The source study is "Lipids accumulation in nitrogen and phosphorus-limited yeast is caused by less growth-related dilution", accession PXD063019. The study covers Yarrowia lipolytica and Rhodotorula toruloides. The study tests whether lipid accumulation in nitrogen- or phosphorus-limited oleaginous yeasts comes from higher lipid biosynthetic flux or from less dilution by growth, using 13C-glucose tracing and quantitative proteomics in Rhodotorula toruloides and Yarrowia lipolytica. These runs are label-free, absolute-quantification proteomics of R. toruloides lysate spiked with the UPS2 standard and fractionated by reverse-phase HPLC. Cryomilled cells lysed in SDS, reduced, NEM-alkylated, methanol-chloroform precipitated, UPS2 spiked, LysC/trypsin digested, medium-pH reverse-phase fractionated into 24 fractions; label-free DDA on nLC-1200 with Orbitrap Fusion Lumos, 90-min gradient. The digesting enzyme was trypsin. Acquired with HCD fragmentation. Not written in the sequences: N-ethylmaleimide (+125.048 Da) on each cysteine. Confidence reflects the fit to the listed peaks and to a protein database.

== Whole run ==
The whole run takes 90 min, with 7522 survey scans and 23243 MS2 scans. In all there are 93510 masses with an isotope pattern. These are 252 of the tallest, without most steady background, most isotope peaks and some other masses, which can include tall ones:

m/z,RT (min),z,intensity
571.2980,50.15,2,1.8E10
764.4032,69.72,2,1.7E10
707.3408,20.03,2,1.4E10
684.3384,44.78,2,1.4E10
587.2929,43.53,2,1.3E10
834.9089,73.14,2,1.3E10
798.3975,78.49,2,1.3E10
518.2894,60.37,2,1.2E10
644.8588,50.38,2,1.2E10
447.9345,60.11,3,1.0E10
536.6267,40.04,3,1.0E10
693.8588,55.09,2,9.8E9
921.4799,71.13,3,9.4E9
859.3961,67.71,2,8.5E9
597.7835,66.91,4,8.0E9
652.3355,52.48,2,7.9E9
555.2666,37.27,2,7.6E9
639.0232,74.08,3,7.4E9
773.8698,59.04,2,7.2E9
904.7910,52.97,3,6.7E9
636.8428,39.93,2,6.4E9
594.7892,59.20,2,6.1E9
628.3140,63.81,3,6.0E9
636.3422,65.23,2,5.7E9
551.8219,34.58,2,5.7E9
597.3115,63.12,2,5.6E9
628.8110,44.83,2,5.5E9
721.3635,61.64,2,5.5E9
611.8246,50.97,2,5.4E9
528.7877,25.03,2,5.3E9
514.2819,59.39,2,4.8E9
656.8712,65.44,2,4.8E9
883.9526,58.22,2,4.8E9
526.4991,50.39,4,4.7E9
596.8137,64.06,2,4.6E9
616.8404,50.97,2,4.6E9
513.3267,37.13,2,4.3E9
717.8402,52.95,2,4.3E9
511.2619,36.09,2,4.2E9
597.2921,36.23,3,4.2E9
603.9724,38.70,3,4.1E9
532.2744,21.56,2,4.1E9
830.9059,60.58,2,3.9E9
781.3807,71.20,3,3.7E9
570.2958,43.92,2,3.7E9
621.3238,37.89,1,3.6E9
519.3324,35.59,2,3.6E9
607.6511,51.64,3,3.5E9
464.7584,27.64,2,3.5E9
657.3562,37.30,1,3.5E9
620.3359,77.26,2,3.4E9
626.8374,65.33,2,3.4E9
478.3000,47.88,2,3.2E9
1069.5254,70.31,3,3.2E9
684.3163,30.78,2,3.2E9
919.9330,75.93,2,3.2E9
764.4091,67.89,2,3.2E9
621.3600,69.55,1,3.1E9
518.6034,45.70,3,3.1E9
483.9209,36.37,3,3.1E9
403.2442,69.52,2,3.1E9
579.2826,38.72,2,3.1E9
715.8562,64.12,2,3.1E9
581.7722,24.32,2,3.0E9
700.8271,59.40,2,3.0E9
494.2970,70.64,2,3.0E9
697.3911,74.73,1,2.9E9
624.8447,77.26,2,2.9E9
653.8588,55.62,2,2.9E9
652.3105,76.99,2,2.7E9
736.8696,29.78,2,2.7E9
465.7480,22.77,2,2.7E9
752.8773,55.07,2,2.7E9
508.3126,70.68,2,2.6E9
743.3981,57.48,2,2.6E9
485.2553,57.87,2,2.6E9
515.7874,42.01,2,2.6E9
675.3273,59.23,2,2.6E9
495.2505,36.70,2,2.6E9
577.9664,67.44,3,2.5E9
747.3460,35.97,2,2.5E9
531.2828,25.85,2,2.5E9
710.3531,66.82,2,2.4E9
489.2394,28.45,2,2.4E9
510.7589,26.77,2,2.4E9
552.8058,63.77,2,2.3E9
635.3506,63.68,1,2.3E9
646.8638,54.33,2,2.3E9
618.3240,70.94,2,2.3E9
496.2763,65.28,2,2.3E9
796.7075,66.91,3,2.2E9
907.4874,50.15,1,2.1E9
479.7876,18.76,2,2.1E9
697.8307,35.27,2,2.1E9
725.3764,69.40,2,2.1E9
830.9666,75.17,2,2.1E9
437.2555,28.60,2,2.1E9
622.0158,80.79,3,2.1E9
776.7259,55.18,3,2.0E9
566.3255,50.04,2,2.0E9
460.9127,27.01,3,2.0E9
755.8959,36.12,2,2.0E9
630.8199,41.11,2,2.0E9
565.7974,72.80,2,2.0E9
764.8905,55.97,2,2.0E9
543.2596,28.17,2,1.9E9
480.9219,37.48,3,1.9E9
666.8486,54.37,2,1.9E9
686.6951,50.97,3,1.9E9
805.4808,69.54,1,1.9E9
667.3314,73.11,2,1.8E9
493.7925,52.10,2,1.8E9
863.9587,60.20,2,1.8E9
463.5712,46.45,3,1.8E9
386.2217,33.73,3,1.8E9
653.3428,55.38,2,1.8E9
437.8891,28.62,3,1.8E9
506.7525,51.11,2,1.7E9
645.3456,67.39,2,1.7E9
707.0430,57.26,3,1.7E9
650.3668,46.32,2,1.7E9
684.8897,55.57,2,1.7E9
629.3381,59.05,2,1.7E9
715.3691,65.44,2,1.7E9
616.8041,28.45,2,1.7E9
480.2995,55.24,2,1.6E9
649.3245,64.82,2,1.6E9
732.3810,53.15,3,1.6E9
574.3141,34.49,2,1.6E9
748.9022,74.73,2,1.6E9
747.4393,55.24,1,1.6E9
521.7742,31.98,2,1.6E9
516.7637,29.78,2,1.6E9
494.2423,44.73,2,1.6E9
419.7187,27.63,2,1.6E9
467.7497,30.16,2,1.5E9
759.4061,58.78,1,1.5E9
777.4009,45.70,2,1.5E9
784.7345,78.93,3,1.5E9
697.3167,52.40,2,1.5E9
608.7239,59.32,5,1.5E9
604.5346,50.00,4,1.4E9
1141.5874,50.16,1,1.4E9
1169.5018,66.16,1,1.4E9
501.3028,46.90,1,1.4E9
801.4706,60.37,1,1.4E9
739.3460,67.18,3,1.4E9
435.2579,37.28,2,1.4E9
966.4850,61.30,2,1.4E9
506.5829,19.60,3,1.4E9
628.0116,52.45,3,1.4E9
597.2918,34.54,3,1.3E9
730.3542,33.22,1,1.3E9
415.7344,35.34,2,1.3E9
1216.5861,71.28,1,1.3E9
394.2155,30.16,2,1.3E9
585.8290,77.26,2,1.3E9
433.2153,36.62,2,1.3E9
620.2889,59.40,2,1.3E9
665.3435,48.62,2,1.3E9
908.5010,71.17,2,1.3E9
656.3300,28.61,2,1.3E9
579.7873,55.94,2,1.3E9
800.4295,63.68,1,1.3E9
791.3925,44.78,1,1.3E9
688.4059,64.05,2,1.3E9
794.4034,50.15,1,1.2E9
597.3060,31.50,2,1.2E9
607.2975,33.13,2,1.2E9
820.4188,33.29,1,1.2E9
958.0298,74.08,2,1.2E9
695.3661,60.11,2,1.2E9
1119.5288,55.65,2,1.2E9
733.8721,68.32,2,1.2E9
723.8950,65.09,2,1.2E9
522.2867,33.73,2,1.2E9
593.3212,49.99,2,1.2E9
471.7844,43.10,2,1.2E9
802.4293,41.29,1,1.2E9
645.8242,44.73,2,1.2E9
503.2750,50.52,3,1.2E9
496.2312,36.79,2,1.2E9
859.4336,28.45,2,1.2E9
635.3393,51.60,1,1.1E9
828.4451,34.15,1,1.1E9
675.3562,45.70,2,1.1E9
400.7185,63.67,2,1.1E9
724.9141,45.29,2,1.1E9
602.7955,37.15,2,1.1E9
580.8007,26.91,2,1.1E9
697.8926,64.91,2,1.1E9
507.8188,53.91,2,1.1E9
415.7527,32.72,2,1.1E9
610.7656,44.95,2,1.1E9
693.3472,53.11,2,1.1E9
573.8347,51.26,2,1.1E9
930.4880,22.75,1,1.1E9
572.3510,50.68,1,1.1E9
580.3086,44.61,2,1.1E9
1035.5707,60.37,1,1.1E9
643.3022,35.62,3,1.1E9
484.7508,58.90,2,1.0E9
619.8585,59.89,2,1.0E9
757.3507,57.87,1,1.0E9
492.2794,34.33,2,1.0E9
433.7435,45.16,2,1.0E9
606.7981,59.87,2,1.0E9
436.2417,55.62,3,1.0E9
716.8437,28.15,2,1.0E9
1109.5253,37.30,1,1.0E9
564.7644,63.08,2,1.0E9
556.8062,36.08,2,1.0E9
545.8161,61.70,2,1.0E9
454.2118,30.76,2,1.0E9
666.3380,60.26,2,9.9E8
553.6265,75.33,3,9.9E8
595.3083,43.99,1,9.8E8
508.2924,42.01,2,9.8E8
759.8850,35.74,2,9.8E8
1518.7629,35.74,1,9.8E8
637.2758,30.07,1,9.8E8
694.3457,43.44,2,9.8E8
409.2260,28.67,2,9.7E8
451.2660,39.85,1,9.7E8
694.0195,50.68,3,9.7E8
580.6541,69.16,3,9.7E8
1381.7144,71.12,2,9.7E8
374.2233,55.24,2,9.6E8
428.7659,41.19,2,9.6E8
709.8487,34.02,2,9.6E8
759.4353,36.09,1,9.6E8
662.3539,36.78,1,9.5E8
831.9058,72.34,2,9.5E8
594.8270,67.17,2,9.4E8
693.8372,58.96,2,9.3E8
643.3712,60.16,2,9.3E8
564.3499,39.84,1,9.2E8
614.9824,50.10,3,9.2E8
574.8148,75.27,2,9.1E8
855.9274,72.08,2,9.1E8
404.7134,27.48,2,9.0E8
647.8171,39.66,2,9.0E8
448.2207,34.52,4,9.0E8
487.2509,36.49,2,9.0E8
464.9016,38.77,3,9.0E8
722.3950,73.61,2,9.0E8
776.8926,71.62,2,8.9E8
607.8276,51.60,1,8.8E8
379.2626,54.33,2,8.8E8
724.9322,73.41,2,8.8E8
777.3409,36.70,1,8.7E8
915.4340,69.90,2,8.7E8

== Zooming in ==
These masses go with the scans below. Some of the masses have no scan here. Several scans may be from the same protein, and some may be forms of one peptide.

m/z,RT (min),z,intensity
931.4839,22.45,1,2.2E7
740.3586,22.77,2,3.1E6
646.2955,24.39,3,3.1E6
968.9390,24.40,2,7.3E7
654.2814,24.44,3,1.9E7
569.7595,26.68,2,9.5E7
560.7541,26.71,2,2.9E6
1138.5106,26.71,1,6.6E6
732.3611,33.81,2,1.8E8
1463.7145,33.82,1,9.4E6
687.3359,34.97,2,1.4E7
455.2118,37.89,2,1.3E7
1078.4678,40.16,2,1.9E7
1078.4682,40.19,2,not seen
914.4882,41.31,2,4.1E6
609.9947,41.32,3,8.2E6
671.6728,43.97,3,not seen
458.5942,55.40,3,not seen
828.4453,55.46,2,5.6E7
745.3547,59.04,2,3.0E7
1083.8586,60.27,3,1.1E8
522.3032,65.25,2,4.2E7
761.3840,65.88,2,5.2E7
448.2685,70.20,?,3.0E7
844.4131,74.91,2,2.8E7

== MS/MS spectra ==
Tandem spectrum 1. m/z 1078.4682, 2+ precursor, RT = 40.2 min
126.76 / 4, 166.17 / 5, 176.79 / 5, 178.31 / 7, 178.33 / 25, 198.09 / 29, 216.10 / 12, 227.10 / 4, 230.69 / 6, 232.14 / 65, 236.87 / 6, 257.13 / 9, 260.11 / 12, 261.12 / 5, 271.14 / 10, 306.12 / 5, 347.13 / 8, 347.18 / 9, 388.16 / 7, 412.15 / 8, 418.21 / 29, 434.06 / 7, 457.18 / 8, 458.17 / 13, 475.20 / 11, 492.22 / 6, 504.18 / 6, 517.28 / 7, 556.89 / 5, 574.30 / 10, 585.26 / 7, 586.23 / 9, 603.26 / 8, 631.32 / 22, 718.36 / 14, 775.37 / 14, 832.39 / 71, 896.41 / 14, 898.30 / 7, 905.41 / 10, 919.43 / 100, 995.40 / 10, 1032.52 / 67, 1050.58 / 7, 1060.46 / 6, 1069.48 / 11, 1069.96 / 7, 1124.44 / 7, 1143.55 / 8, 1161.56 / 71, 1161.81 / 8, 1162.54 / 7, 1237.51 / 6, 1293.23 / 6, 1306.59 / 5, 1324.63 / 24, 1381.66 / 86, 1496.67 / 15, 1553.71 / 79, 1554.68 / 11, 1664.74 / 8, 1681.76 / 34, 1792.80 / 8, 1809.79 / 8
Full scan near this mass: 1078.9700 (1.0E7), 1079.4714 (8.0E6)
Marked peaks: 232.14: y2 +GR, 347.18: y3 +D, 418.21: y4 +A, 517.28: y5 +V, 574.30: y6 +G, 631.32: y7 +G, 718.36: y8 +S, 775.37: y9 +G, 832.39: y10 +G, 919.43: y11 +S, 1032.52: y12 +L, 1161.56: y13 +E, 1324.63: y14 +Y, 1381.66: y15 +G, 1496.67: y16 +D, 1553.71: y17 +G, 1681.76: y18 +Q, 905.41: y19(2+) +Q, 216.10: b3 +GSA, 347.13: b4 +M, 475.20: b5 +Q, 603.26: b6 +Q, 995.40: b10, 1124.44: b11 +E, 1237.51: b12 +L, 1809.79: b20, 1143.55: y13-H2O, 1306.59: y14-H2O, 1664.74: y18-NH3, 1792.80: y19-NH3, 896.41: y19-H2O(2+), 198.09: b3-H2O, 457.18: b5-H2O, 458.17: b5-NH3, 585.26: b6-H2O, 586.23: b6-NH3, 1069.48: p-H2O(2+), 1069.96: p-NH3(2+), 257.13: int. QQ, 260.11: int. MQ
Top candidate: GSAMQQGDGYELSGGSGGVADGR
Confidence: 0.99
Competing matches: none
Protein: Sodium/hydrogen exchanger (FGENESH: predicted gene_13.28, A0A0K3CNS7)

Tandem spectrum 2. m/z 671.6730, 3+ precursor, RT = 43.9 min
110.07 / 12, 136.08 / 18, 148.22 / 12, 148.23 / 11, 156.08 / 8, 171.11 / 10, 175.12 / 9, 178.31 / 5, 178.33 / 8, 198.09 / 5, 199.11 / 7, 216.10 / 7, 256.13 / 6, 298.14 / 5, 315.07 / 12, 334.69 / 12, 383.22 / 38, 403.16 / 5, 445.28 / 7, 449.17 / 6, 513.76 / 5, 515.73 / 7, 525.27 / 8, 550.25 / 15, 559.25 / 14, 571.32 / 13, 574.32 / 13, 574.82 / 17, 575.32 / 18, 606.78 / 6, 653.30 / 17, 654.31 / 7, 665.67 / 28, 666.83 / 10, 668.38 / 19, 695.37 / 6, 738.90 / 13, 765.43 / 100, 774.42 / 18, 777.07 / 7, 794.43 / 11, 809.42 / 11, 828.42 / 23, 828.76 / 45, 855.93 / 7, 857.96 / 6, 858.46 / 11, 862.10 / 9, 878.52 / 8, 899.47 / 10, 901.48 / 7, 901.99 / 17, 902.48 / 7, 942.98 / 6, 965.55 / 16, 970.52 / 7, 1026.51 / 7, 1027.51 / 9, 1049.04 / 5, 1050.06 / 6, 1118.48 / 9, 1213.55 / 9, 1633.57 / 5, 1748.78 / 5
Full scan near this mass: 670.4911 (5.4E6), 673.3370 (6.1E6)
Marked peaks: 175.12: y1 +R, 571.32: y5, 668.38: y6 +P, 334.69: y6(2+), 765.43: y7 +P, 383.22: y7(2+), 878.52: y8 +L, 965.55: y9 +S, 695.37: y13(2+), 738.90: y14(2+) +S, 774.42: y15(2+) +A, 899.47: y17(2+) +SY, 942.98: y18(2+) +S, 216.10: b2 +QS, 198.09: b2-H2O, 449.17: b4-NH3, 515.73: b10-H2O(2+), 1118.48: b11-NH3, 559.25: b11-H2O(2+), 665.67: p-H2O(3+), 171.11: int. PT-CO, 199.11: int. PT, 110.07: imm(H), 136.08: imm(Y)
Top candidate: QSSYASLSSHSLPPPTTPR
Confidence: 0.99
Competing matches: none
Protein: BY PROTMAP: gi|647395296|emb|CDR36603.1| RHTO0S02e04346g1_1 [Rhodosporidium toruloides] (FGENESH: predicted gene_8.364, A0A0K3CI53)

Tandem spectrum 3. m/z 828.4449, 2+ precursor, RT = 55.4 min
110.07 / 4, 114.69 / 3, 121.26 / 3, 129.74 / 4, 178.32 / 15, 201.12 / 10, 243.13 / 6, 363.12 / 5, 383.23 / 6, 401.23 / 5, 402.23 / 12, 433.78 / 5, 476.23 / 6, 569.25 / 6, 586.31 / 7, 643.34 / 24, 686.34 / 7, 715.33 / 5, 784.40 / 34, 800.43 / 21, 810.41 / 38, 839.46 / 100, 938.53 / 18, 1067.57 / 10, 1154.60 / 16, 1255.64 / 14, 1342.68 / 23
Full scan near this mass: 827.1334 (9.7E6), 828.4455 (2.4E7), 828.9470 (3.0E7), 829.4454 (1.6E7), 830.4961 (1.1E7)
Marked peaks: 402.23: y4, 586.31: y6 +PS, 643.34: y7 +G, 839.46: y9 +PV, 938.53: y10 +V, 1067.57: y11 +E, 1154.60: y12 +S, 1255.64: y13 +T, 1342.68: y14 +S, 201.12: b2 +LS, 401.23: b4 +IS, 383.23: b4-H2O
Top candidate: LSISTSEVPVGPSPSAK
Confidence: 0.99
Competing matches: none
Protein: BY PROTMAP: gi|647395296|emb|CDR36603.1| RHTO0S02e04346g1_1 [Rhodosporidium toruloides] (FGENESH: predicted gene_8.364, A0A0K3CI53)

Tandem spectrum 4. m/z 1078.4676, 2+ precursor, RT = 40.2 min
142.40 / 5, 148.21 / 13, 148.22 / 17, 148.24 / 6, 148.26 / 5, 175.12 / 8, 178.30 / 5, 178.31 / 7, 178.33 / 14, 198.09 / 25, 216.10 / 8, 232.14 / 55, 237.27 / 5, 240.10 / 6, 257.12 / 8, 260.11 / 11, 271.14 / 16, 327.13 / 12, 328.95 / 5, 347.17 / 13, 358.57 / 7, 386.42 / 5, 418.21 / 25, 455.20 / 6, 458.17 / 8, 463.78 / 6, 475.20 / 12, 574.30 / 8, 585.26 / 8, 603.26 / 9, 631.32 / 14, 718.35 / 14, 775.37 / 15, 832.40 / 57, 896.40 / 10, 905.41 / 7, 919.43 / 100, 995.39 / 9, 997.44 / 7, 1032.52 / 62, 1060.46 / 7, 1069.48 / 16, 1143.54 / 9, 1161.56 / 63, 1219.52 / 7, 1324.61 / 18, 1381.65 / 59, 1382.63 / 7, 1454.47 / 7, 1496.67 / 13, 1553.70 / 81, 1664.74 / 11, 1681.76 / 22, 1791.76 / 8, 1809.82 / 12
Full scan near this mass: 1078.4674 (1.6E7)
Same precursor as scan 1 and at about the same time. The peaks in common include that scan's y12, y13, y14, y15, y16, y17, y18 and y19(2+).
Marked peaks: 175.12: y1 +R, 232.14: y2 +G, 347.17: y3 +D, 418.21: y4 +A, 574.30: y6 +GV, 631.32: y7 +G, 718.35: y8 +S, 775.37: y9 +G, 832.40: y10 +G, 919.43: y11 +S, 1032.52: y12 +L, 1161.56: y13 +E, 1324.61: y14 +Y, 1381.65: y15 +G, 1496.67: y16 +D, 1553.70: y17 +G, 1681.76: y18 +Q, 1809.82: y19 +Q, 905.41: y19(2+), 216.10: b3 +GSA, 475.20: b5 +MQ, 603.26: b6 +Q, 995.39: b10, 1143.54: y13-H2O, 1664.74: y18-NH3, 896.40: y19-H2O(2+), 997.44: y21-H2O(2+), 198.09: b3-H2O, 458.17: b5-NH3, 585.26: b6-H2O, 1219.52: b12-H2O, 1791.76: b20-H2O, 1069.48: p-H2O(2+), 260.11: int. MQ
Top candidate: GSAMQQGDGYELSGGSGGVADGR
Confidence: 0.99
Competing matches: none
Protein: Sodium/hydrogen exchanger (FGENESH: predicted gene_13.28, A0A0K3CNS7)

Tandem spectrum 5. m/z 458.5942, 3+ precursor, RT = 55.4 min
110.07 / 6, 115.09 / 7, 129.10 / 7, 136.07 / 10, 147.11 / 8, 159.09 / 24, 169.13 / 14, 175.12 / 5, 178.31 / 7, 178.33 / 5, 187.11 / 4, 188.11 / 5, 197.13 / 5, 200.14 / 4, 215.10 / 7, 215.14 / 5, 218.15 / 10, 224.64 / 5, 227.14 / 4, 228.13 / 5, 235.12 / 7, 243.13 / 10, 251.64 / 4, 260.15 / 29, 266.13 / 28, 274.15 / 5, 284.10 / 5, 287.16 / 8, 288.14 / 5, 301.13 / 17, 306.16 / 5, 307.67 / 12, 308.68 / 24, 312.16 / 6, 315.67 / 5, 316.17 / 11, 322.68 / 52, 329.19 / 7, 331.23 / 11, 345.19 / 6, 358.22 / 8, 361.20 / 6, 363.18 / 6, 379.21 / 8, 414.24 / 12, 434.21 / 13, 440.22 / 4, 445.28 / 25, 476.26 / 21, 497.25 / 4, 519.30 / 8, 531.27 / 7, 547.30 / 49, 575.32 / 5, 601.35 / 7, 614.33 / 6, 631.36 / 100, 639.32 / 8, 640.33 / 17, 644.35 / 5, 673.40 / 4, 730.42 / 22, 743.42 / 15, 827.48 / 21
Marked peaks: 147.11: y1 +K, 218.15: y2 +A, 331.23: y3 +L, 445.28: y4 +N, 631.36: y5 +W, 730.42: y6 +V, 827.48: y7 +P, 414.24: y7(2+), 306.16: b3 +APH, 434.21: b4 +Q, 547.30: b5 +L, 274.15: b5(2+), 644.35: b6 +P, 322.68: b6(2+), 743.42: b7 +V, 129.10: y1-H2O, 200.14: y2-H2O, 307.67: y5-NH3(2+), 288.14: b3-H2O, 519.30: a5, 169.13: int. PV-CO, 197.13: int. PV, 228.13: int. NL, 235.12: int. PH, 301.13: int. WN, 363.18: int. PHQ, 379.21: int. HQL, 476.26: int. PHQL, 497.25: int. PVWN, 110.07: imm(H), 159.09: imm(W)
Top candidate: APHQLPVWNLAK
Confidence: 0.99
Competing matches: none
Protein: Proteophosphoglycan ppg4 (FGENESH: predicted gene_12.35, A0A0K3CK00)

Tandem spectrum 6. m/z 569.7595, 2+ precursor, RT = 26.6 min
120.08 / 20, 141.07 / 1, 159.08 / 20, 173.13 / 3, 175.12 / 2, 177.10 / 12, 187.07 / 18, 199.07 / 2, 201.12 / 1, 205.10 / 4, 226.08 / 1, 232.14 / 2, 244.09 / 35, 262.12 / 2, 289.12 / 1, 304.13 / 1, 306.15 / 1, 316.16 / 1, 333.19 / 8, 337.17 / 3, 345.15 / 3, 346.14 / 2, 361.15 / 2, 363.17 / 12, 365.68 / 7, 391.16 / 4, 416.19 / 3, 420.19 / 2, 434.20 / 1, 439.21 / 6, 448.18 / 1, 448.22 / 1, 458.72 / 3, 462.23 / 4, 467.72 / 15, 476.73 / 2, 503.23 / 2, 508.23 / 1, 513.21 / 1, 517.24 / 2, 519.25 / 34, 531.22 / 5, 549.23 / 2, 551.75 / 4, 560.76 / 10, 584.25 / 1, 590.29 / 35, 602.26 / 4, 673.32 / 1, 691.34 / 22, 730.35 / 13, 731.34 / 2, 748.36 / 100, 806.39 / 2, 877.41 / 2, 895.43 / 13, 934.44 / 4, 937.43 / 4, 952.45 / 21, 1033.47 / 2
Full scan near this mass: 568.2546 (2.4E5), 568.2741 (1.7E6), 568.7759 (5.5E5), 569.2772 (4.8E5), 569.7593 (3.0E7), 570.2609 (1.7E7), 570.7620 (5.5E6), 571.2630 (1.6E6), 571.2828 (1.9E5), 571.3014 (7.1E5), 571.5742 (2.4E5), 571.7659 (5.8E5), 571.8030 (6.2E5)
Marked peaks: 175.12: y1 +R, 232.14: y2 +G, 333.19: y3 +T, 462.23: y4 +E, 519.25: y5 +G, 590.29: y6 +A, 691.34: y7 +T, 748.36: y8 +G, 895.43: y9 +F, 448.22: y9(2+), 952.45: y10 +G, 476.73: y10(2+), 187.07: b2 +DA, 244.09: b3 +G, 391.16: b4 +F, 448.18: b5 +G, 549.23: b6 +T, 316.16: y3-NH3, 673.32: y7-H2O, 337.17: y7-H2O(2+), 730.35: y8-H2O, 365.68: y8-H2O(2+), 877.41: y9-H2O, 439.21: y9-H2O(2+), 934.44: y10-H2O, 467.72: y10-H2O(2+), 226.08: b3-H2O, 531.22: b6-H2O, 602.26: b7-H2O, 159.08: a2, 363.17: a4, 420.19: a5, 560.76: p-H2O(2+), 177.10: int. GF-CO, 205.10: int. GF, 262.12: int. GFG, 306.15: int. FGT, 120.08: imm(F)
Top candidate: DAGFGTAGETGR
Confidence: 0.99
Competing matches: none
Protein: Threonylcarbamoyl-AMP synthase (AAT19DRAFT_11763, A0A2S9ZWG7)

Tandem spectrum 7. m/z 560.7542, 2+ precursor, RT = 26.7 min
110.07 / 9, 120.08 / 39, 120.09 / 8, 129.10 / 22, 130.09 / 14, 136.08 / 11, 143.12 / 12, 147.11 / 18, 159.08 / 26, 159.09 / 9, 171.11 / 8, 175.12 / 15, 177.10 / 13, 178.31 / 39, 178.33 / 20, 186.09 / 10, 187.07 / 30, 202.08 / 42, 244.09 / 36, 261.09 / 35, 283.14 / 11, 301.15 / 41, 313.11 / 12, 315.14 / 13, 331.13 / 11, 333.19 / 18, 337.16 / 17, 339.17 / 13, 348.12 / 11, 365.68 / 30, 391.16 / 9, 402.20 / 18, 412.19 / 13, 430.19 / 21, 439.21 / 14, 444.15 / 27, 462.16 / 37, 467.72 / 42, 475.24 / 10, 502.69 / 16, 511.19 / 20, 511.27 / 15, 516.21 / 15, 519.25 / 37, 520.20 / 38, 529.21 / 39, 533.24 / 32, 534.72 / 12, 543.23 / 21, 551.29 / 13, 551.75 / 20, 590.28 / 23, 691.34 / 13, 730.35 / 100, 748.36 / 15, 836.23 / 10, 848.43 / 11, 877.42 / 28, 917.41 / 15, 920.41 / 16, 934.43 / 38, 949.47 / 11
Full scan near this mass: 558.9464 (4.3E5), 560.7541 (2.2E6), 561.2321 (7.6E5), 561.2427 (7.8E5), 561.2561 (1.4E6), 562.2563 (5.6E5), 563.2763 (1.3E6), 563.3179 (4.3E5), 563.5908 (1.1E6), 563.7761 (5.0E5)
Against scan 6, the neutral mass is about 18.01 Da lighter. Shared peaks include scan 6's b2, b3, b4, y1, y3, y5 and y6. Shifted by that mass, divided by the ion's charge: that scan's y8 to 730.35, y9 to 877.42, y9(2+) to 439.21, y10 to 934.43, y10(2+) to 467.72.
Marked peaks: 175.12: y1 +R, 333.19: y3 +TG, 519.25: y5 +GE, 590.28: y6 +A, 337.16: y7(2+) +T(-h2o), 730.35: y8 +G, 365.68: y8(2+), 877.42: y9 +F, 439.21: y9(2+), 934.43: y10 +G, 467.72: y10(2+), 187.07: b2 +DA, 244.09: b3 +G, 391.16: b4 +F, 917.41: y10-NH3, 159.08: a2, 551.75: p-H2O(2+), 120.08: imm(F)
Top candidate: DAGFGT(-h2o)AGETGR
Confidence: 0.70
Competing matches: anything else - 0.30
Protein: Threonylcarbamoyl-AMP synthase (AAT19DRAFT_11763, A0A2S9ZWG7), if the peptide is right

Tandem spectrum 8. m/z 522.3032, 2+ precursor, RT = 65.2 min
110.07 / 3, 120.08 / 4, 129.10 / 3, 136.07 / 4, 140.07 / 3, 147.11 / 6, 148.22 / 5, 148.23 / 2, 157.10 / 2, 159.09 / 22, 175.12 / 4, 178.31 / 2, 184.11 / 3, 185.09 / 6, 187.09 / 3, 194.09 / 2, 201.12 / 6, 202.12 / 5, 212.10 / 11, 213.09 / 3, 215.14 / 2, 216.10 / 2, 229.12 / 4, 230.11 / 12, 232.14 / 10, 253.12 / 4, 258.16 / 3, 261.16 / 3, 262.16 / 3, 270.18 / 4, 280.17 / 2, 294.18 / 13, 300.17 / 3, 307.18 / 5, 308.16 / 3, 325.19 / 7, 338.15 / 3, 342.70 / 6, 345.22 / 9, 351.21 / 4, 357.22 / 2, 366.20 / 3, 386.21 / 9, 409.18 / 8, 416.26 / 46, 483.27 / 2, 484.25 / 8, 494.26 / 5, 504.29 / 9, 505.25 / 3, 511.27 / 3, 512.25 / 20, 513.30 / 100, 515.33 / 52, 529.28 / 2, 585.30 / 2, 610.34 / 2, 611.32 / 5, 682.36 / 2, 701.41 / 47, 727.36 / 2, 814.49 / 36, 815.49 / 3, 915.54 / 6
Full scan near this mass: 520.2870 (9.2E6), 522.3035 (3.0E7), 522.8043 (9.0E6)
Marked peaks: 175.12: y1 +R, 232.14: y2 +G, 345.22: y3 +L, 416.26: y4 +A, 515.33: y5 +V, 701.41: y6 +W, 351.21: y6(2+), 814.49: y7 +L, 915.54: y8 +T, 230.11: b2 +QT, 529.28: b4 +LW, 342.70: y6-NH3(2+), 212.10: b2-H2O, 213.09: b2-NH3, 325.19: b3-H2O, 511.27: b4-H2O, 512.25: b4-NH3, 610.34: b5-H2O, 611.32: b5-NH3, 682.36: b6-NH3, 202.12: a2, 513.30: p-H2O(2+), 215.14: int. TL, 300.17: int. LW, 159.09: imm(W)
Top candidate: QTLWVALGR
Confidence: 0.99
Competing matches: none
Protein: BY PROTMAP: gi|647395296|emb|CDR36603.1| RHTO0S02e04346g1_1 [Rhodosporidium toruloides] (FGENESH: predicted gene_8.364, A0A0K3CI53)

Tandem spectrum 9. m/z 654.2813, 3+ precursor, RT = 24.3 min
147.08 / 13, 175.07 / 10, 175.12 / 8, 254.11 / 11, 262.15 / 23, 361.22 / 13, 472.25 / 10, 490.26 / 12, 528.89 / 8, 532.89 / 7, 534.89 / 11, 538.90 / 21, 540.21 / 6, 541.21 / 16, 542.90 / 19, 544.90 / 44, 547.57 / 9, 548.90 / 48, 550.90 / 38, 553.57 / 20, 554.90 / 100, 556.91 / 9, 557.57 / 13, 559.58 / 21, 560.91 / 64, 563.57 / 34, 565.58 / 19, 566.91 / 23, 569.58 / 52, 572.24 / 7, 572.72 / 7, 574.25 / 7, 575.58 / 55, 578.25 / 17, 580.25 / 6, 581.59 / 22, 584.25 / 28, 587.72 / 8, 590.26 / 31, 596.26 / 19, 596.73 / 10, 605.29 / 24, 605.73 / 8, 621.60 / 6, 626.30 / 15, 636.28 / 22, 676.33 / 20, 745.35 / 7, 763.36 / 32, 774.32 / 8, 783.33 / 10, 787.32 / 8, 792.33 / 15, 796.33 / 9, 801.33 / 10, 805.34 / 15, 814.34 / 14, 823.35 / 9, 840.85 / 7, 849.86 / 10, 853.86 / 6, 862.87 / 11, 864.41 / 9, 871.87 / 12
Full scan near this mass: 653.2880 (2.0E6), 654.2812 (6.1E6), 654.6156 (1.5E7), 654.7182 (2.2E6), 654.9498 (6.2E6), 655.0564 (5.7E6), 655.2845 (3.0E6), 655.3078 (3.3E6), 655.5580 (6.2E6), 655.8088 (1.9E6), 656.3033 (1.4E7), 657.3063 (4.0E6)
Marked peaks: no assignments
Top candidate: unknown

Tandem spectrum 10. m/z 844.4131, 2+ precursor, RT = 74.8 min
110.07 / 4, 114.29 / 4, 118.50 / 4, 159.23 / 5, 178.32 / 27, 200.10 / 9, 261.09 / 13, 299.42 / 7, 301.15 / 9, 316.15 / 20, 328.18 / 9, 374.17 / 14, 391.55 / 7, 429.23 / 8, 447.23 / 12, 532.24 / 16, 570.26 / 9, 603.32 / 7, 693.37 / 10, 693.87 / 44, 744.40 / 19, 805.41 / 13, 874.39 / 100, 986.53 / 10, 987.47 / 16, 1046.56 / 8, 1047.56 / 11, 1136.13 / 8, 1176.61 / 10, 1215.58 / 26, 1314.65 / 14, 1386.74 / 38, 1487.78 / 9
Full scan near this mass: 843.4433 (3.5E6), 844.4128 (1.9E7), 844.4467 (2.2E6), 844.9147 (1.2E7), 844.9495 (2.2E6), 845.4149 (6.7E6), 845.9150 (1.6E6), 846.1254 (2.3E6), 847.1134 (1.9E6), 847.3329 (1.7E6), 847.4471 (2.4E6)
Marked peaks: 874.39: y8, 987.47: y9 +L, 1215.58: y11 +DL, 1314.65: y12 +V, 261.09: b2 +EM, 374.17: b3 +L, 570.26: b5-H2O, 328.18: int. LVD
Top candidate: EMLVDLLPSQGQDDK
Confidence: 0.90
Competing matches: none
Protein: Threonylcarbamoyl-AMP synthase (AAT19DRAFT_11763, A0A2S9ZWG7)

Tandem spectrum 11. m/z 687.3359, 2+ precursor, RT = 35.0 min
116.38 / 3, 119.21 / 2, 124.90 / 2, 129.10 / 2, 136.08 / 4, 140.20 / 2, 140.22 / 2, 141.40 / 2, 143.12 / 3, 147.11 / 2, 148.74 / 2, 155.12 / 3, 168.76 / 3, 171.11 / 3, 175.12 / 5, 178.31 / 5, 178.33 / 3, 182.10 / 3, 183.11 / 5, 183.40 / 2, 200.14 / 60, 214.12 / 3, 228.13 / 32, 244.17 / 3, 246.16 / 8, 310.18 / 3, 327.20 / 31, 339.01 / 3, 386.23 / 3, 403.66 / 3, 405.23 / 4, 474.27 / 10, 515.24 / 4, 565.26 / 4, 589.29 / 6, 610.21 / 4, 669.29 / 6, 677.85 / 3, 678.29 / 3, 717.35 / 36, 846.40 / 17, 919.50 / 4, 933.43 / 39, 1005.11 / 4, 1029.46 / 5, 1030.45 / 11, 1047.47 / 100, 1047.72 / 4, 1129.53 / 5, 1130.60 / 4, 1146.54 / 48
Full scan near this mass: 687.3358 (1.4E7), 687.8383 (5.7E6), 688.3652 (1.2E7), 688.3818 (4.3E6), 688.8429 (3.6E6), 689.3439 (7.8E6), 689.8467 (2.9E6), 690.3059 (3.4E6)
Marked peaks: 175.12: y1 +R, 246.16: y2 +A, 474.27: y4 +VE, 589.29: y5 +D, 717.35: y7 +GA, 846.40: y8 +E, 933.43: y9 +S, 1047.47: y10 +N, 1146.54: y11 +V, 228.13: b2 +NL, 327.20: b3 +V, 1029.46: y10-H2O, 1030.45: y10-NH3, 515.24: y10-H2O(2+), 565.26: y11-NH3(2+), 310.18: b3-NH3, 200.14: a2, 214.12: int. VN
Top candidate: NLVNSEGADVEAR
Confidence: 0.99
Competing matches: none
Protein: Sodium/hydrogen exchanger (FGENESH: predicted gene_13.28, A0A0K3CNS7)

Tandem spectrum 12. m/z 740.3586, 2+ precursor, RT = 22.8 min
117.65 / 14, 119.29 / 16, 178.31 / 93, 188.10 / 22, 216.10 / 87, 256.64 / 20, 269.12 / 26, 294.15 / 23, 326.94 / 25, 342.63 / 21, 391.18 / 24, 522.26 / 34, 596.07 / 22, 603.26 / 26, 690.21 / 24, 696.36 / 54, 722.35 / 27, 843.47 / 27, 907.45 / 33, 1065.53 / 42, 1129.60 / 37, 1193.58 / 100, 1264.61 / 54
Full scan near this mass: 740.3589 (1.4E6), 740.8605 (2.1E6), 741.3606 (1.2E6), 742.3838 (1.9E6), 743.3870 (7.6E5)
Marked peaks: 294.15: y2 +M(ox)K, 522.26: y4 +VE, 907.45: y8, 1065.53: y10 +GT, 1193.58: y12 +GA, 1264.61: y13 +A, 216.10: b2 +NT, 269.12: b3-H2O, 188.10: a2
Top candidate: NTAGAGTSQAVVEM(ox)K
Confidence: 0.90
Competing matches: none
Protein: PapD-like protein (FGENESH: predicted gene_14.173, A0A0K3CPZ4)

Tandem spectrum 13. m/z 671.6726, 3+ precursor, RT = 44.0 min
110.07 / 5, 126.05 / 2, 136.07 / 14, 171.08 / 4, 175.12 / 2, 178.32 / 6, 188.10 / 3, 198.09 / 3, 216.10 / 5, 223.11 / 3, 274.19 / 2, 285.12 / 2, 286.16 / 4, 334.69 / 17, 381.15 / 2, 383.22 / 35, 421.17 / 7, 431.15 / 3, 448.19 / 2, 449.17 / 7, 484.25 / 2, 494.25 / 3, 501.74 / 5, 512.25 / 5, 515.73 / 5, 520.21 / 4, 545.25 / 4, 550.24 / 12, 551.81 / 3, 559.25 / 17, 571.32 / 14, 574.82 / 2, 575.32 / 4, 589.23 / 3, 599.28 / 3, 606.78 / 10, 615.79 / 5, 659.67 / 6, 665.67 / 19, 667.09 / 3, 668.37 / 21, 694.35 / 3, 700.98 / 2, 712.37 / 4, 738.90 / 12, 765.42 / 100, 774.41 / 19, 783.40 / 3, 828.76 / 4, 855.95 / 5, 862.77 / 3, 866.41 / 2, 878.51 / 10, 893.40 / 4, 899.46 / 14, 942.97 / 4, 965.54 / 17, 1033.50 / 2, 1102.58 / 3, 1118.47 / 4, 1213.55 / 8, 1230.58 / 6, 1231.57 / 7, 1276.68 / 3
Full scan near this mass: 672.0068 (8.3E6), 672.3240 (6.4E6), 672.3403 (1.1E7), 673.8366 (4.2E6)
Same precursor as scan 2 and at about the same time. Shared peaks include scan 2's y7, y7(2+), y8, y9, y14(2+), y15(2+), y17(2+) and y18(2+).
Marked peaks: 175.12: y1 +R, 571.32: y5, 286.16: y5(2+), 668.37: y6 +P, 334.69: y6(2+), 765.42: y7 +P, 383.22: y7(2+), 878.51: y8 +L, 965.54: y9 +S, 551.81: y10(2+) +H, 738.90: y14(2+), 774.41: y15(2+) +A, 855.95: y16(2+) +Y, 899.46: y17(2+) +S, 942.97: y18(2+) +S, 216.10: b2 +QS, 198.09: b2-H2O, 285.12: b3-H2O, 449.17: b4-NH3, 520.21: b5-NH3, 893.40: b9-H2O, 515.73: b10-H2O(2+), 1118.47: b11-NH3, 559.25: b11-H2O(2+), 1230.58: b12-H2O, 1231.57: b12-NH3, 615.79: b12-H2O(2+), 188.10: a2, 665.67: p-H2O(3+), 110.07: imm(H), 136.07: imm(Y)
Top candidate: QSSYASLSSHSLPPPTTPR
Confidence: 0.99
Competing matches: none
Protein: BY PROTMAP: gi|647395296|emb|CDR36603.1| RHTO0S02e04346g1_1 [Rhodosporidium toruloides] (FGENESH: predicted gene_8.364, A0A0K3CI53)

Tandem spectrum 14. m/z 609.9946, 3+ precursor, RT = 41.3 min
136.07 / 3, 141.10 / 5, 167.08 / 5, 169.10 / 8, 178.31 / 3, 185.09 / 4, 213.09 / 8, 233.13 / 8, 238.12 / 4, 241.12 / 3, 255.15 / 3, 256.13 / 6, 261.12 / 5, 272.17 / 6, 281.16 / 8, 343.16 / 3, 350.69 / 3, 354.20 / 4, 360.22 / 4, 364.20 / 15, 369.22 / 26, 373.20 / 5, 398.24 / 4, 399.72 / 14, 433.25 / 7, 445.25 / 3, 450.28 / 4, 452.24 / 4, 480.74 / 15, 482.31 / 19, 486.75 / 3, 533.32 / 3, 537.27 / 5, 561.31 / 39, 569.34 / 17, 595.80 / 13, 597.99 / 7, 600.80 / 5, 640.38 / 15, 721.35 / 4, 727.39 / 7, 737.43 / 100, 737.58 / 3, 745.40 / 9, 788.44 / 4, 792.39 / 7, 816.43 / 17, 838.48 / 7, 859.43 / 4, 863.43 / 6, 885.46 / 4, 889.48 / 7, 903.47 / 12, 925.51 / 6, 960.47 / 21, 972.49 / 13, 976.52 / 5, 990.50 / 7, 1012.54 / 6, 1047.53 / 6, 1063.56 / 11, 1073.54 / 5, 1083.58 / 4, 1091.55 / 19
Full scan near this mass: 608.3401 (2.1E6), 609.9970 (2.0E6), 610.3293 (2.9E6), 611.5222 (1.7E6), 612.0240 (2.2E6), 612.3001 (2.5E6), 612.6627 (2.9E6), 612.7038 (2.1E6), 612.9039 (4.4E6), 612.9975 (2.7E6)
Marked peaks: 272.17: y2 +PR, 482.31: y4 +PI, 569.34: y5 +S, 640.38: y6 +A, 737.43: y7 +P, 369.22: y7(2+), 838.48: y8 +T, 925.51: y9 +S, 1012.54: y10 +S, 1083.58: y11 +A, 433.25: b3 +RYL, 561.31: b4 +Q, 281.16: b4(2+), 745.40: b6 +PS, 373.20: b6(2+), 816.43: b7 +A, 903.47: b8 +S, 452.24: b8(2+), 990.50: b9 +S, 1091.55: b10 +T, 255.15: y2-NH3, 360.22: y7-H2O(2+), 727.39: b6-H2O, 364.20: b6-H2O(2+), 399.72: b7-H2O(2+), 885.46: b8-H2O, 972.49: b9-H2O, 486.75: b9-H2O(2+), 1073.54: b10-H2O, 537.27: b10-H2O(2+), 533.32: a4, 788.44: a7, 1063.56: a10, 141.10: int. PA-CO, 167.08: int. PS-H2O, 169.10: int. PA, 185.09: int. PS, 238.12: int. PSA-H2O, 256.13: int. PSA, 343.16: int. PSAS, 136.07: imm(Y)
Top candidate: RYLQPSASSTPASPIPR
Confidence: 0.99
Competing matches: none
Protein: Major facilitator superfamily (MFS) profile domain-containing protein (FGENESH: predicted gene_8.133, A0A0K3CIG0)

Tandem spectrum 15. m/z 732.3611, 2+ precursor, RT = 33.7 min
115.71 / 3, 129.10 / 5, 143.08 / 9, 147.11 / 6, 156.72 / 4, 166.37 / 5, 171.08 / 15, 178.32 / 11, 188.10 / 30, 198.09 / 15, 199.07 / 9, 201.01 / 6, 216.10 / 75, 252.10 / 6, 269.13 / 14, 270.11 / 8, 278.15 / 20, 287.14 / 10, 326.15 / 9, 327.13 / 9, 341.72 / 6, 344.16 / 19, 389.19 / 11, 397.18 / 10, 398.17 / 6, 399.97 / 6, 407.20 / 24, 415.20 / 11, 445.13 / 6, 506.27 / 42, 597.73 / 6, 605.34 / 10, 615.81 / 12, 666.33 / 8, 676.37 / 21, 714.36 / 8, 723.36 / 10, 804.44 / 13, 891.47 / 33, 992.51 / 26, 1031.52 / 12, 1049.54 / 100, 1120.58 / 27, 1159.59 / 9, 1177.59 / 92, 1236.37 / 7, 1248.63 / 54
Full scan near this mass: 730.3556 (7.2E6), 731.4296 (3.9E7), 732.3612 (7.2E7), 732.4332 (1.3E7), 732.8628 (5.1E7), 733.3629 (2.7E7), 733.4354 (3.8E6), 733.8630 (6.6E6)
Compared with scan 12, this peptide measures about 16.00 Da lighter. Shared peaks include that scan's b2. Shifted by that mass: scan 12's y2 to 278.15, y4 to 506.27, y8 to 891.47, y10 to 1049.54, y12 to 1177.59.
Marked peaks: 147.11: y1 +K, 278.15: y2 +M, 407.20: y3 +E, 506.27: y4 +V, 605.34: y5 +V, 676.37: y6 +A, 804.44: y7 +Q, 891.47: y8 +S, 992.51: y9 +T, 1049.54: y10 +G, 1120.58: y11 +A, 1177.59: y12 +G, 1248.63: y13 +A, 216.10: b2 +NT, 287.14: b3 +A, 344.16: b4 +G, 415.20: b5 +A, 129.10: y1-H2O, 389.19: y3-H2O, 1031.52: y10-H2O, 1159.59: y12-H2O, 615.81: y13-H2O(2+), 198.09: b2-H2O, 199.07: b2-NH3, 269.13: b3-H2O, 270.11: b3-NH3, 326.15: b4-H2O, 327.13: b4-NH3, 397.18: b5-H2O, 398.17: b5-NH3, 188.10: a2, 723.36: p-H2O(2+)
Top candidate: NTAGAGTSQAVVEMK
Confidence: 0.99
Competing matches: none
Protein: PapD-like protein (FGENESH: predicted gene_14.173, A0A0K3CPZ4)

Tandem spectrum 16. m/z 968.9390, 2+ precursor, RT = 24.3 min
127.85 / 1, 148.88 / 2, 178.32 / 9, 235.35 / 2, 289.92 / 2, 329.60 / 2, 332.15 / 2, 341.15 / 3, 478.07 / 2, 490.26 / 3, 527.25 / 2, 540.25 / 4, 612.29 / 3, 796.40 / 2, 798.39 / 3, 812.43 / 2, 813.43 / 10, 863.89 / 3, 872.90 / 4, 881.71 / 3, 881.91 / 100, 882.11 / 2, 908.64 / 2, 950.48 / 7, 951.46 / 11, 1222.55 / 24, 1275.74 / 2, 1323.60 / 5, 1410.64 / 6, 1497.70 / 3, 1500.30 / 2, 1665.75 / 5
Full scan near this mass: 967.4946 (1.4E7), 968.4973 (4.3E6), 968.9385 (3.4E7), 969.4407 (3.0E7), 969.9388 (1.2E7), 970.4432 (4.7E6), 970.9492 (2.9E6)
Marked peaks: 490.26: y4, 1222.55: y12, 1323.60: y13 +T, 1410.64: y14 +S, 1665.75: y17 +PAS, 881.91: y18(2+) +P, 527.25: b6, 872.90: y18-H2O(2+)
Top candidate: SSPPASSTPSSSTSADEVSR
Confidence: 0.90
Competing matches: none
Protein: PapD-like protein (FGENESH: predicted gene_14.173, A0A0K3CPZ4)

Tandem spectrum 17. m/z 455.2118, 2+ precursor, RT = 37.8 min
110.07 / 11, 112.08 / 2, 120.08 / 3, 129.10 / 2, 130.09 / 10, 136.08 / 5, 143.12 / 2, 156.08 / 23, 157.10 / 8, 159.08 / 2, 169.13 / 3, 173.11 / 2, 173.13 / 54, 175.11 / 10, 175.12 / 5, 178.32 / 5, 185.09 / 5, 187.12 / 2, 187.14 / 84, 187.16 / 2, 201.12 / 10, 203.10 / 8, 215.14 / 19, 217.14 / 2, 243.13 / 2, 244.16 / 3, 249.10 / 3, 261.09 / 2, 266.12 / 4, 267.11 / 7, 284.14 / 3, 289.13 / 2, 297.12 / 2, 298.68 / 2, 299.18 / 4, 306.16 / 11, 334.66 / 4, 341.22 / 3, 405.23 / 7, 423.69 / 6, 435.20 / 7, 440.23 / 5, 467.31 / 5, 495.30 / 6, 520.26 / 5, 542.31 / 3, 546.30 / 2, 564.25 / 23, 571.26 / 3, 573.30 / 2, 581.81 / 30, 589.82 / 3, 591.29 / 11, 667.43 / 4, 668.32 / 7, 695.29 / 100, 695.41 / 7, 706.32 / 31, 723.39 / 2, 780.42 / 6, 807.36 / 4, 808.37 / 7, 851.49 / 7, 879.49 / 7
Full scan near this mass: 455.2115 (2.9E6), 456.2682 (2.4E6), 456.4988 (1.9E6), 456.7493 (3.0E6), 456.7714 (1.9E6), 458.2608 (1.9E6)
Marked peaks: 175.12: y1 +R, 306.16: y2 +M, 435.20: y3 +E, 564.25: y4 +E, 695.29: y5 +M, 808.37: y6 +L, 215.14: b2 +TL, 289.13: y2-NH3, 187.14: a2, 261.09: int. ME
Top candidate: TLMEEMR
Confidence: 0.99
Competing matches: none
Protein: Wbp11/ELF5/Saf1 N-terminal domain-containing protein (FGENESH: predicted gene_1.495, A0A0K3C4R6)

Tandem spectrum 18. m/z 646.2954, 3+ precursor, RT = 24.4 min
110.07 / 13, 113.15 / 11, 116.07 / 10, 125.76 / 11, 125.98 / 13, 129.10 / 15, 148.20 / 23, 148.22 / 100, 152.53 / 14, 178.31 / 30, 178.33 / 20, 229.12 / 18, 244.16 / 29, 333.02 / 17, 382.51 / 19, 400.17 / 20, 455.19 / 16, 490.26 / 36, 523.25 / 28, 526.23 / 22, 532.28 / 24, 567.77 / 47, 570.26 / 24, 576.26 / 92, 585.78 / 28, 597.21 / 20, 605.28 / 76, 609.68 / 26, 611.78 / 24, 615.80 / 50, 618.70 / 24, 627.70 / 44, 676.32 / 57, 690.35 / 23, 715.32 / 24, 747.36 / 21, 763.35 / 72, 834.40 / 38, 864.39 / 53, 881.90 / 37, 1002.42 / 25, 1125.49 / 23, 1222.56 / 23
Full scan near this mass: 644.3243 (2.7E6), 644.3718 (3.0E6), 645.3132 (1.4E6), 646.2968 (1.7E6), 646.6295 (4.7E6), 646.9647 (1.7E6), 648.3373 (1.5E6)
Marked peaks: 490.26: y4, 605.28: y5 +D, 676.32: y6 +A, 763.35: y7 +S, 864.39: y8 +T, 1125.49: y11 +SSS, 611.78: y12(2+) +P, 881.90: y18(2+), 715.32: b8
Top candidate: SSPPASSTPSSSTSADEVSR
Confidence: 0.90
Competing matches: none
Protein: PapD-like protein (FGENESH: predicted gene_14.173, A0A0K3CPZ4)

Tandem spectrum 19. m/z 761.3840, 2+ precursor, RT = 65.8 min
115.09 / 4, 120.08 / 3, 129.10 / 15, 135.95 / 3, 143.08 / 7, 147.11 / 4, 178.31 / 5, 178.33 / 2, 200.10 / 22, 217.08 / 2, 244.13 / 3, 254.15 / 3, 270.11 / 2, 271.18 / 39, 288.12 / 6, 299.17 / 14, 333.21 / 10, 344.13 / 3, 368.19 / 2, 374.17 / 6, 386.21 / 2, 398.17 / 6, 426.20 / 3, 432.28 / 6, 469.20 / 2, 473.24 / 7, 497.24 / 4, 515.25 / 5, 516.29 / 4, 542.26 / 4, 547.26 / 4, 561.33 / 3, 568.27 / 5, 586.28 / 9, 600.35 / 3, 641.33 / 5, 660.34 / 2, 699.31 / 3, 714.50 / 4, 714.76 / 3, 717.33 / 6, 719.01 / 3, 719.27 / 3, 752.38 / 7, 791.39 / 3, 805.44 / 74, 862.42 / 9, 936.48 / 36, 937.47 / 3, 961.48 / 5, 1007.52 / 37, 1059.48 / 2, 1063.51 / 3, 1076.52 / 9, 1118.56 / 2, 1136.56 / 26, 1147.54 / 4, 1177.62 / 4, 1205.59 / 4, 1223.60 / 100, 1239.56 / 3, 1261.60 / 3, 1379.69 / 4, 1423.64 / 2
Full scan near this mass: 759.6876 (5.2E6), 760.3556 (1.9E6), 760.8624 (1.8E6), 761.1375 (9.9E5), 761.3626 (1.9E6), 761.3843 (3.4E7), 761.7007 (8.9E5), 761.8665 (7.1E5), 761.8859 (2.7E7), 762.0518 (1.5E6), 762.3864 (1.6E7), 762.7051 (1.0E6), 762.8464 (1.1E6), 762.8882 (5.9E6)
Marked peaks: 147.11: y1 +K, 333.21: y3 +SV, 432.28: y4 +V, 805.44: y7 +PFE, 936.48: y8 +M, 1007.52: y9 +A, 1136.56: y10 +E, 1223.60: y11 +S, 1379.69: y13 +GV, 143.08: b2 +AA, 200.10: b3 +G, 299.17: b4 +V, 386.21: b5 +S, 515.25: b6 +E, 586.28: b7 +A, 129.10: y1-H2O, 1118.56: y10-H2O, 1205.59: y11-H2O, 368.19: b5-H2O, 497.24: b6-H2O, 568.27: b7-H2O, 699.31: b8-H2O, 115.09: a2, 271.18: a4, 752.38: p-H2O(2+), 217.08: int. SE, 244.13: int. GVS, 270.11: int. SEA-H2O, 288.12: int. SEA, 374.17: int. PFE, 473.24: int. PFEV, 120.08: imm(F)
Top candidate: AAGVSEAMPFEVSVK
Confidence: 0.99
Competing matches: none
Protein: Threonylcarbamoyl-AMP synthase (AAT19DRAFT_11763, A0A2S9ZWG7)
Likely also present: ASTNADVAMLWEGR (2+, m/z 760.86): 547.26: y4, 791.39: y6, 862.42: y7, 1076.52: y9, 1261.60: y11

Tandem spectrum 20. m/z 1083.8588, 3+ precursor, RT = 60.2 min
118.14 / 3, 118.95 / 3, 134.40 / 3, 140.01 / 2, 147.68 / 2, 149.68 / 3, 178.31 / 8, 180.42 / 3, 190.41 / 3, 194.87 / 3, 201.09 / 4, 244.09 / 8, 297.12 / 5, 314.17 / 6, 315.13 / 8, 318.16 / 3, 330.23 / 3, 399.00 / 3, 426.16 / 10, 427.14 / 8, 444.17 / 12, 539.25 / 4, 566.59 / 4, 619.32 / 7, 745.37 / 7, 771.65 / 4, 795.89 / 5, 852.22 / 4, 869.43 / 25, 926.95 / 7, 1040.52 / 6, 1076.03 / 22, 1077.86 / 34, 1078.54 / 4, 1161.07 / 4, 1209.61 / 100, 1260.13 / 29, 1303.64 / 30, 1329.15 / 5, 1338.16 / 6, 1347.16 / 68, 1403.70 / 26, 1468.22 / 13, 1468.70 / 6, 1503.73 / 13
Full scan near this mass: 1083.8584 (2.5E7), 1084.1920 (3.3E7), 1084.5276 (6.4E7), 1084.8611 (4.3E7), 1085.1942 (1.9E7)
Marked peaks: 619.32: y5, 745.37: y14(2+), 795.89: y15(2+) +T, 869.43: y16(2+) +F, 926.95: y17(2+) +D, 1040.52: y19(2+) +QV, 1076.03: y20(2+) +A, 1161.07: y22(2+) +AV, 1209.61: y23(2+) +P, 1260.13: y24(2+) +T, 1303.64: y25(2+) +S, 1347.16: y26(2+) +S, 1403.70: y27(2+) +L, 1468.22: y28(2+) +E, 1503.73: y29(2+) +A, 244.09: b2 +QD, 315.13: b3 +A, 444.17: b4 +E, 1338.16: y26-H2O(2+), 297.12: b3-H2O, 426.16: b4-H2O, 427.14: b4-NH3, 539.25: b5-H2O, 1077.86: p-H2O(3+), 201.09: int. AE, 314.17: int. AEL
Top candidate: QDAELSSTPAVAQVDFTPSSPTASSRPPSYR
Confidence: 0.99
Competing matches: none
Protein: Proteophosphoglycan ppg4 (FGENESH: predicted gene_12.35, A0A0K3CK00)

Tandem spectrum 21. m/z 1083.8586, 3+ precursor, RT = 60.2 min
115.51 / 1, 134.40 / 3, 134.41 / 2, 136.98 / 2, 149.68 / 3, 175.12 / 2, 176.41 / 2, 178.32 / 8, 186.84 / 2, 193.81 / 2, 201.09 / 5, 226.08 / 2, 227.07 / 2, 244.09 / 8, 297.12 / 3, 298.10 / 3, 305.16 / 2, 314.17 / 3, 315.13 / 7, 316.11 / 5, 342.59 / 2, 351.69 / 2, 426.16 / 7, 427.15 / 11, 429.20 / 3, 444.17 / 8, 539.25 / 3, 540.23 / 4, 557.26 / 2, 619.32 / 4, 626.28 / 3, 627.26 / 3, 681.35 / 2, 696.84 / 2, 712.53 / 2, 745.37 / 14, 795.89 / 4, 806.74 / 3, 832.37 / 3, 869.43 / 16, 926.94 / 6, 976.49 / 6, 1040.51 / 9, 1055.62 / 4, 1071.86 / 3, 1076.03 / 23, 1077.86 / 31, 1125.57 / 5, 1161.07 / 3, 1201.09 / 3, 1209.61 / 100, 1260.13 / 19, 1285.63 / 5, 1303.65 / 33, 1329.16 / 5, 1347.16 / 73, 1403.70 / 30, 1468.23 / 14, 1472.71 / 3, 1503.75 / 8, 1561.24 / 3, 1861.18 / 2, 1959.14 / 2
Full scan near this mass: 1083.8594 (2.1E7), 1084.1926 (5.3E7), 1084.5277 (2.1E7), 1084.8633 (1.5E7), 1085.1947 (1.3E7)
The same precursor as scan 20 and at about the same time. Recurring here: that scan's y22(2+), y23(2+), y24(2+), y25(2+), y26(2+), y27(2+), y28(2+) and y29(2+).
Marked peaks: 175.12: y1 +R, 619.32: y5, 696.84: y13(2+), 745.37: y14(2+) +P, 795.89: y15(2+) +T, 869.43: y16(2+) +F, 926.94: y17(2+) +D, 976.49: y18(2+) +V, 1040.51: y19(2+) +Q, 1076.03: y20(2+) +A, 1125.57: y21(2+) +V, 1161.07: y22(2+) +A, 1209.61: y23(2+) +P, 1260.13: y24(2+) +T, 1303.65: y25(2+) +S, 1347.16: y26(2+) +S, 1403.70: y27(2+) +L, 1468.23: y28(2+) +E, 1503.75: y29(2+) +A, 1561.24: y30(2+) +D, 244.09: b2 +QD, 315.13: b3 +A, 444.17: b4 +E, 557.26: b5 +L, 832.37: b8 +SST, 1472.71: y14-NH3, 1201.09: y23-NH3(2+), 226.08: b2-H2O, 227.07: b2-NH3, 297.12: b3-H2O, 298.10: b3-NH3, 426.16: b4-H2O, 427.15: b4-NH3, 539.25: b5-H2O, 540.23: b5-NH3, 626.28: b6-H2O, 627.26: b6-NH3, 1077.86: p-H2O(3+), 201.09: int. AE, 314.17: int. AEL, 316.11: int. DAE, 429.20: int. DAEL
Top candidate: QDAELSSTPAVAQVDFTPSSPTASSRPPSYR
Confidence: 0.99
Competing matches: none
Protein: Proteophosphoglycan ppg4 (FGENESH: predicted gene_12.35, A0A0K3CK00)

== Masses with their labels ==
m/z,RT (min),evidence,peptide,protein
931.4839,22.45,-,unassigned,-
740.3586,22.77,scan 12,NTAGAGTSQAVVEM(ox)K,PapD-like protein (A0A0K3CPZ4)
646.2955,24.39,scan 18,SSPPASSTPSSSTSADEVSR,PapD-like protein (A0A0K3CPZ4)
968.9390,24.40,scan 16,SSPPASSTPSSSTSADEVSR,PapD-like protein (A0A0K3CPZ4)
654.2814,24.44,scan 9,unassigned,-
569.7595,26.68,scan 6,DAGFGTAGETGR,Threonylcarbamoyl-AMP synthase (A0A2S9ZWG7)
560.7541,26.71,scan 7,DAGFGT(-h2o)AGETGR (uncertain),"Threonylcarbamoyl-AMP synthase (A0A2S9ZWG7), if the peptide is right"
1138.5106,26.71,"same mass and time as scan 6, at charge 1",DAGFGTAGETGR,Threonylcarbamoyl-AMP synthase (A0A2S9ZWG7)
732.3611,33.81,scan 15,NTAGAGTSQAVVEMK,PapD-like protein (A0A0K3CPZ4)
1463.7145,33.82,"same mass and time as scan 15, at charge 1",NTAGAGTSQAVVEMK,PapD-like protein (A0A0K3CPZ4)
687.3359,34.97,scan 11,NLVNSEGADVEAR,Sodium/hydrogen exchanger (A0A0K3CNS7)
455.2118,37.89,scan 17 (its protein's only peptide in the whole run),TLMEEMR,Wbp11/ELF5/Saf1 N-terminal domain-containing protein (A0A0K3C4R6) (rests on one peptide)
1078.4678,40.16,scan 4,GSAMQQGDGYELSGGSGGVADGR,Sodium/hydrogen exchanger (A0A0K3CNS7)
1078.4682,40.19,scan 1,GSAMQQGDGYELSGGSGGVADGR,Sodium/hydrogen exchanger (A0A0K3CNS7)
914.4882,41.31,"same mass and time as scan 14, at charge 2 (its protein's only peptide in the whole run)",RYLQPSASSTPASPIPR,Major facilitator superfamily (MFS) profile domain-containing protein (A0A0K3CIG0) (rests on one peptide)
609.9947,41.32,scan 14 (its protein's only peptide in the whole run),RYLQPSASSTPASPIPR,Major facilitator superfamily (MFS) profile domain-containing protein (A0A0K3CIG0) (rests on one peptide)
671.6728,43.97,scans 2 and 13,QSSYASLSSHSLPPPTTPR,BY PROTMAP: gi|647395296|emb|CDR36603.1| RHTO0S02e04346g1_1 [Rhodosporidium toruloides] (A0A0K3CI53)
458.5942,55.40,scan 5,APHQLPVWNLAK,Proteophosphoglycan ppg4 (A0A0K3CK00)
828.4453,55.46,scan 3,LSISTSEVPVGPSPSAK,BY PROTMAP: gi|647395296|emb|CDR36603.1| RHTO0S02e04346g1_1 [Rhodosporidium toruloides] (A0A0K3CI53)
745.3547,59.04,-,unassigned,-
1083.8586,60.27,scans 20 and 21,QDAELSSTPAVAQVDFTPSSPTASSRPPSYR,Proteophosphoglycan ppg4 (A0A0K3CK00)
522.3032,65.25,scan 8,QTLWVALGR,BY PROTMAP: gi|647395296|emb|CDR36603.1| RHTO0S02e04346g1_1 [Rhodosporidium toruloides] (A0A0K3CI53)
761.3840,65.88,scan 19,AAGVSEAMPFEVSVK,Threonylcarbamoyl-AMP synthase (A0A2S9ZWG7)
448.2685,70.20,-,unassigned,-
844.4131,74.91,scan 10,EMLVDLLPSQGQDDK,Threonylcarbamoyl-AMP synthase (A0A2S9ZWG7)

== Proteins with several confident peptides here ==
- Scans 1, 4 and 11: 2 peptides of Sodium/hydrogen exchanger (FGENESH: predicted gene_13.28, A0A0K3CNS7). These scans cover residues 470-482 and 750-772 of its 773 residues.
- Scans 2, 3, 8 and 13: 3 peptides of BY PROTMAP: gi|647395296|emb|CDR36603.1| RHTO0S02e04346g1_1 [Rhodosporidium toruloides] (FGENESH: predicted gene_8.364, A0A0K3CI53). These scans cover residues 12-28, 78-86 and 316-334 of its 1215 residues.
- Scans 5, 20 and 21: 2 peptides of Proteophosphoglycan ppg4 (FGENESH: predicted gene_12.35, A0A0K3CK00). These scans cover residues 34-45 and 359-389 of its 449 residues.
- Scans 6, 10 and 19: 3 peptides of Threonylcarbamoyl-AMP synthase (AAT19DRAFT_11763, A0A2S9ZWG7). These scans cover residues 110-124, 289-300 and 503-517 of its 518 residues. Scan 7 may belong here too.
- Scans 12, 15, 16 and 18: 2 peptides of PapD-like protein (FGENESH: predicted gene_14.173, A0A0K3CPZ4). These scans cover residues 254-273 and 313-327 of its 352 residues.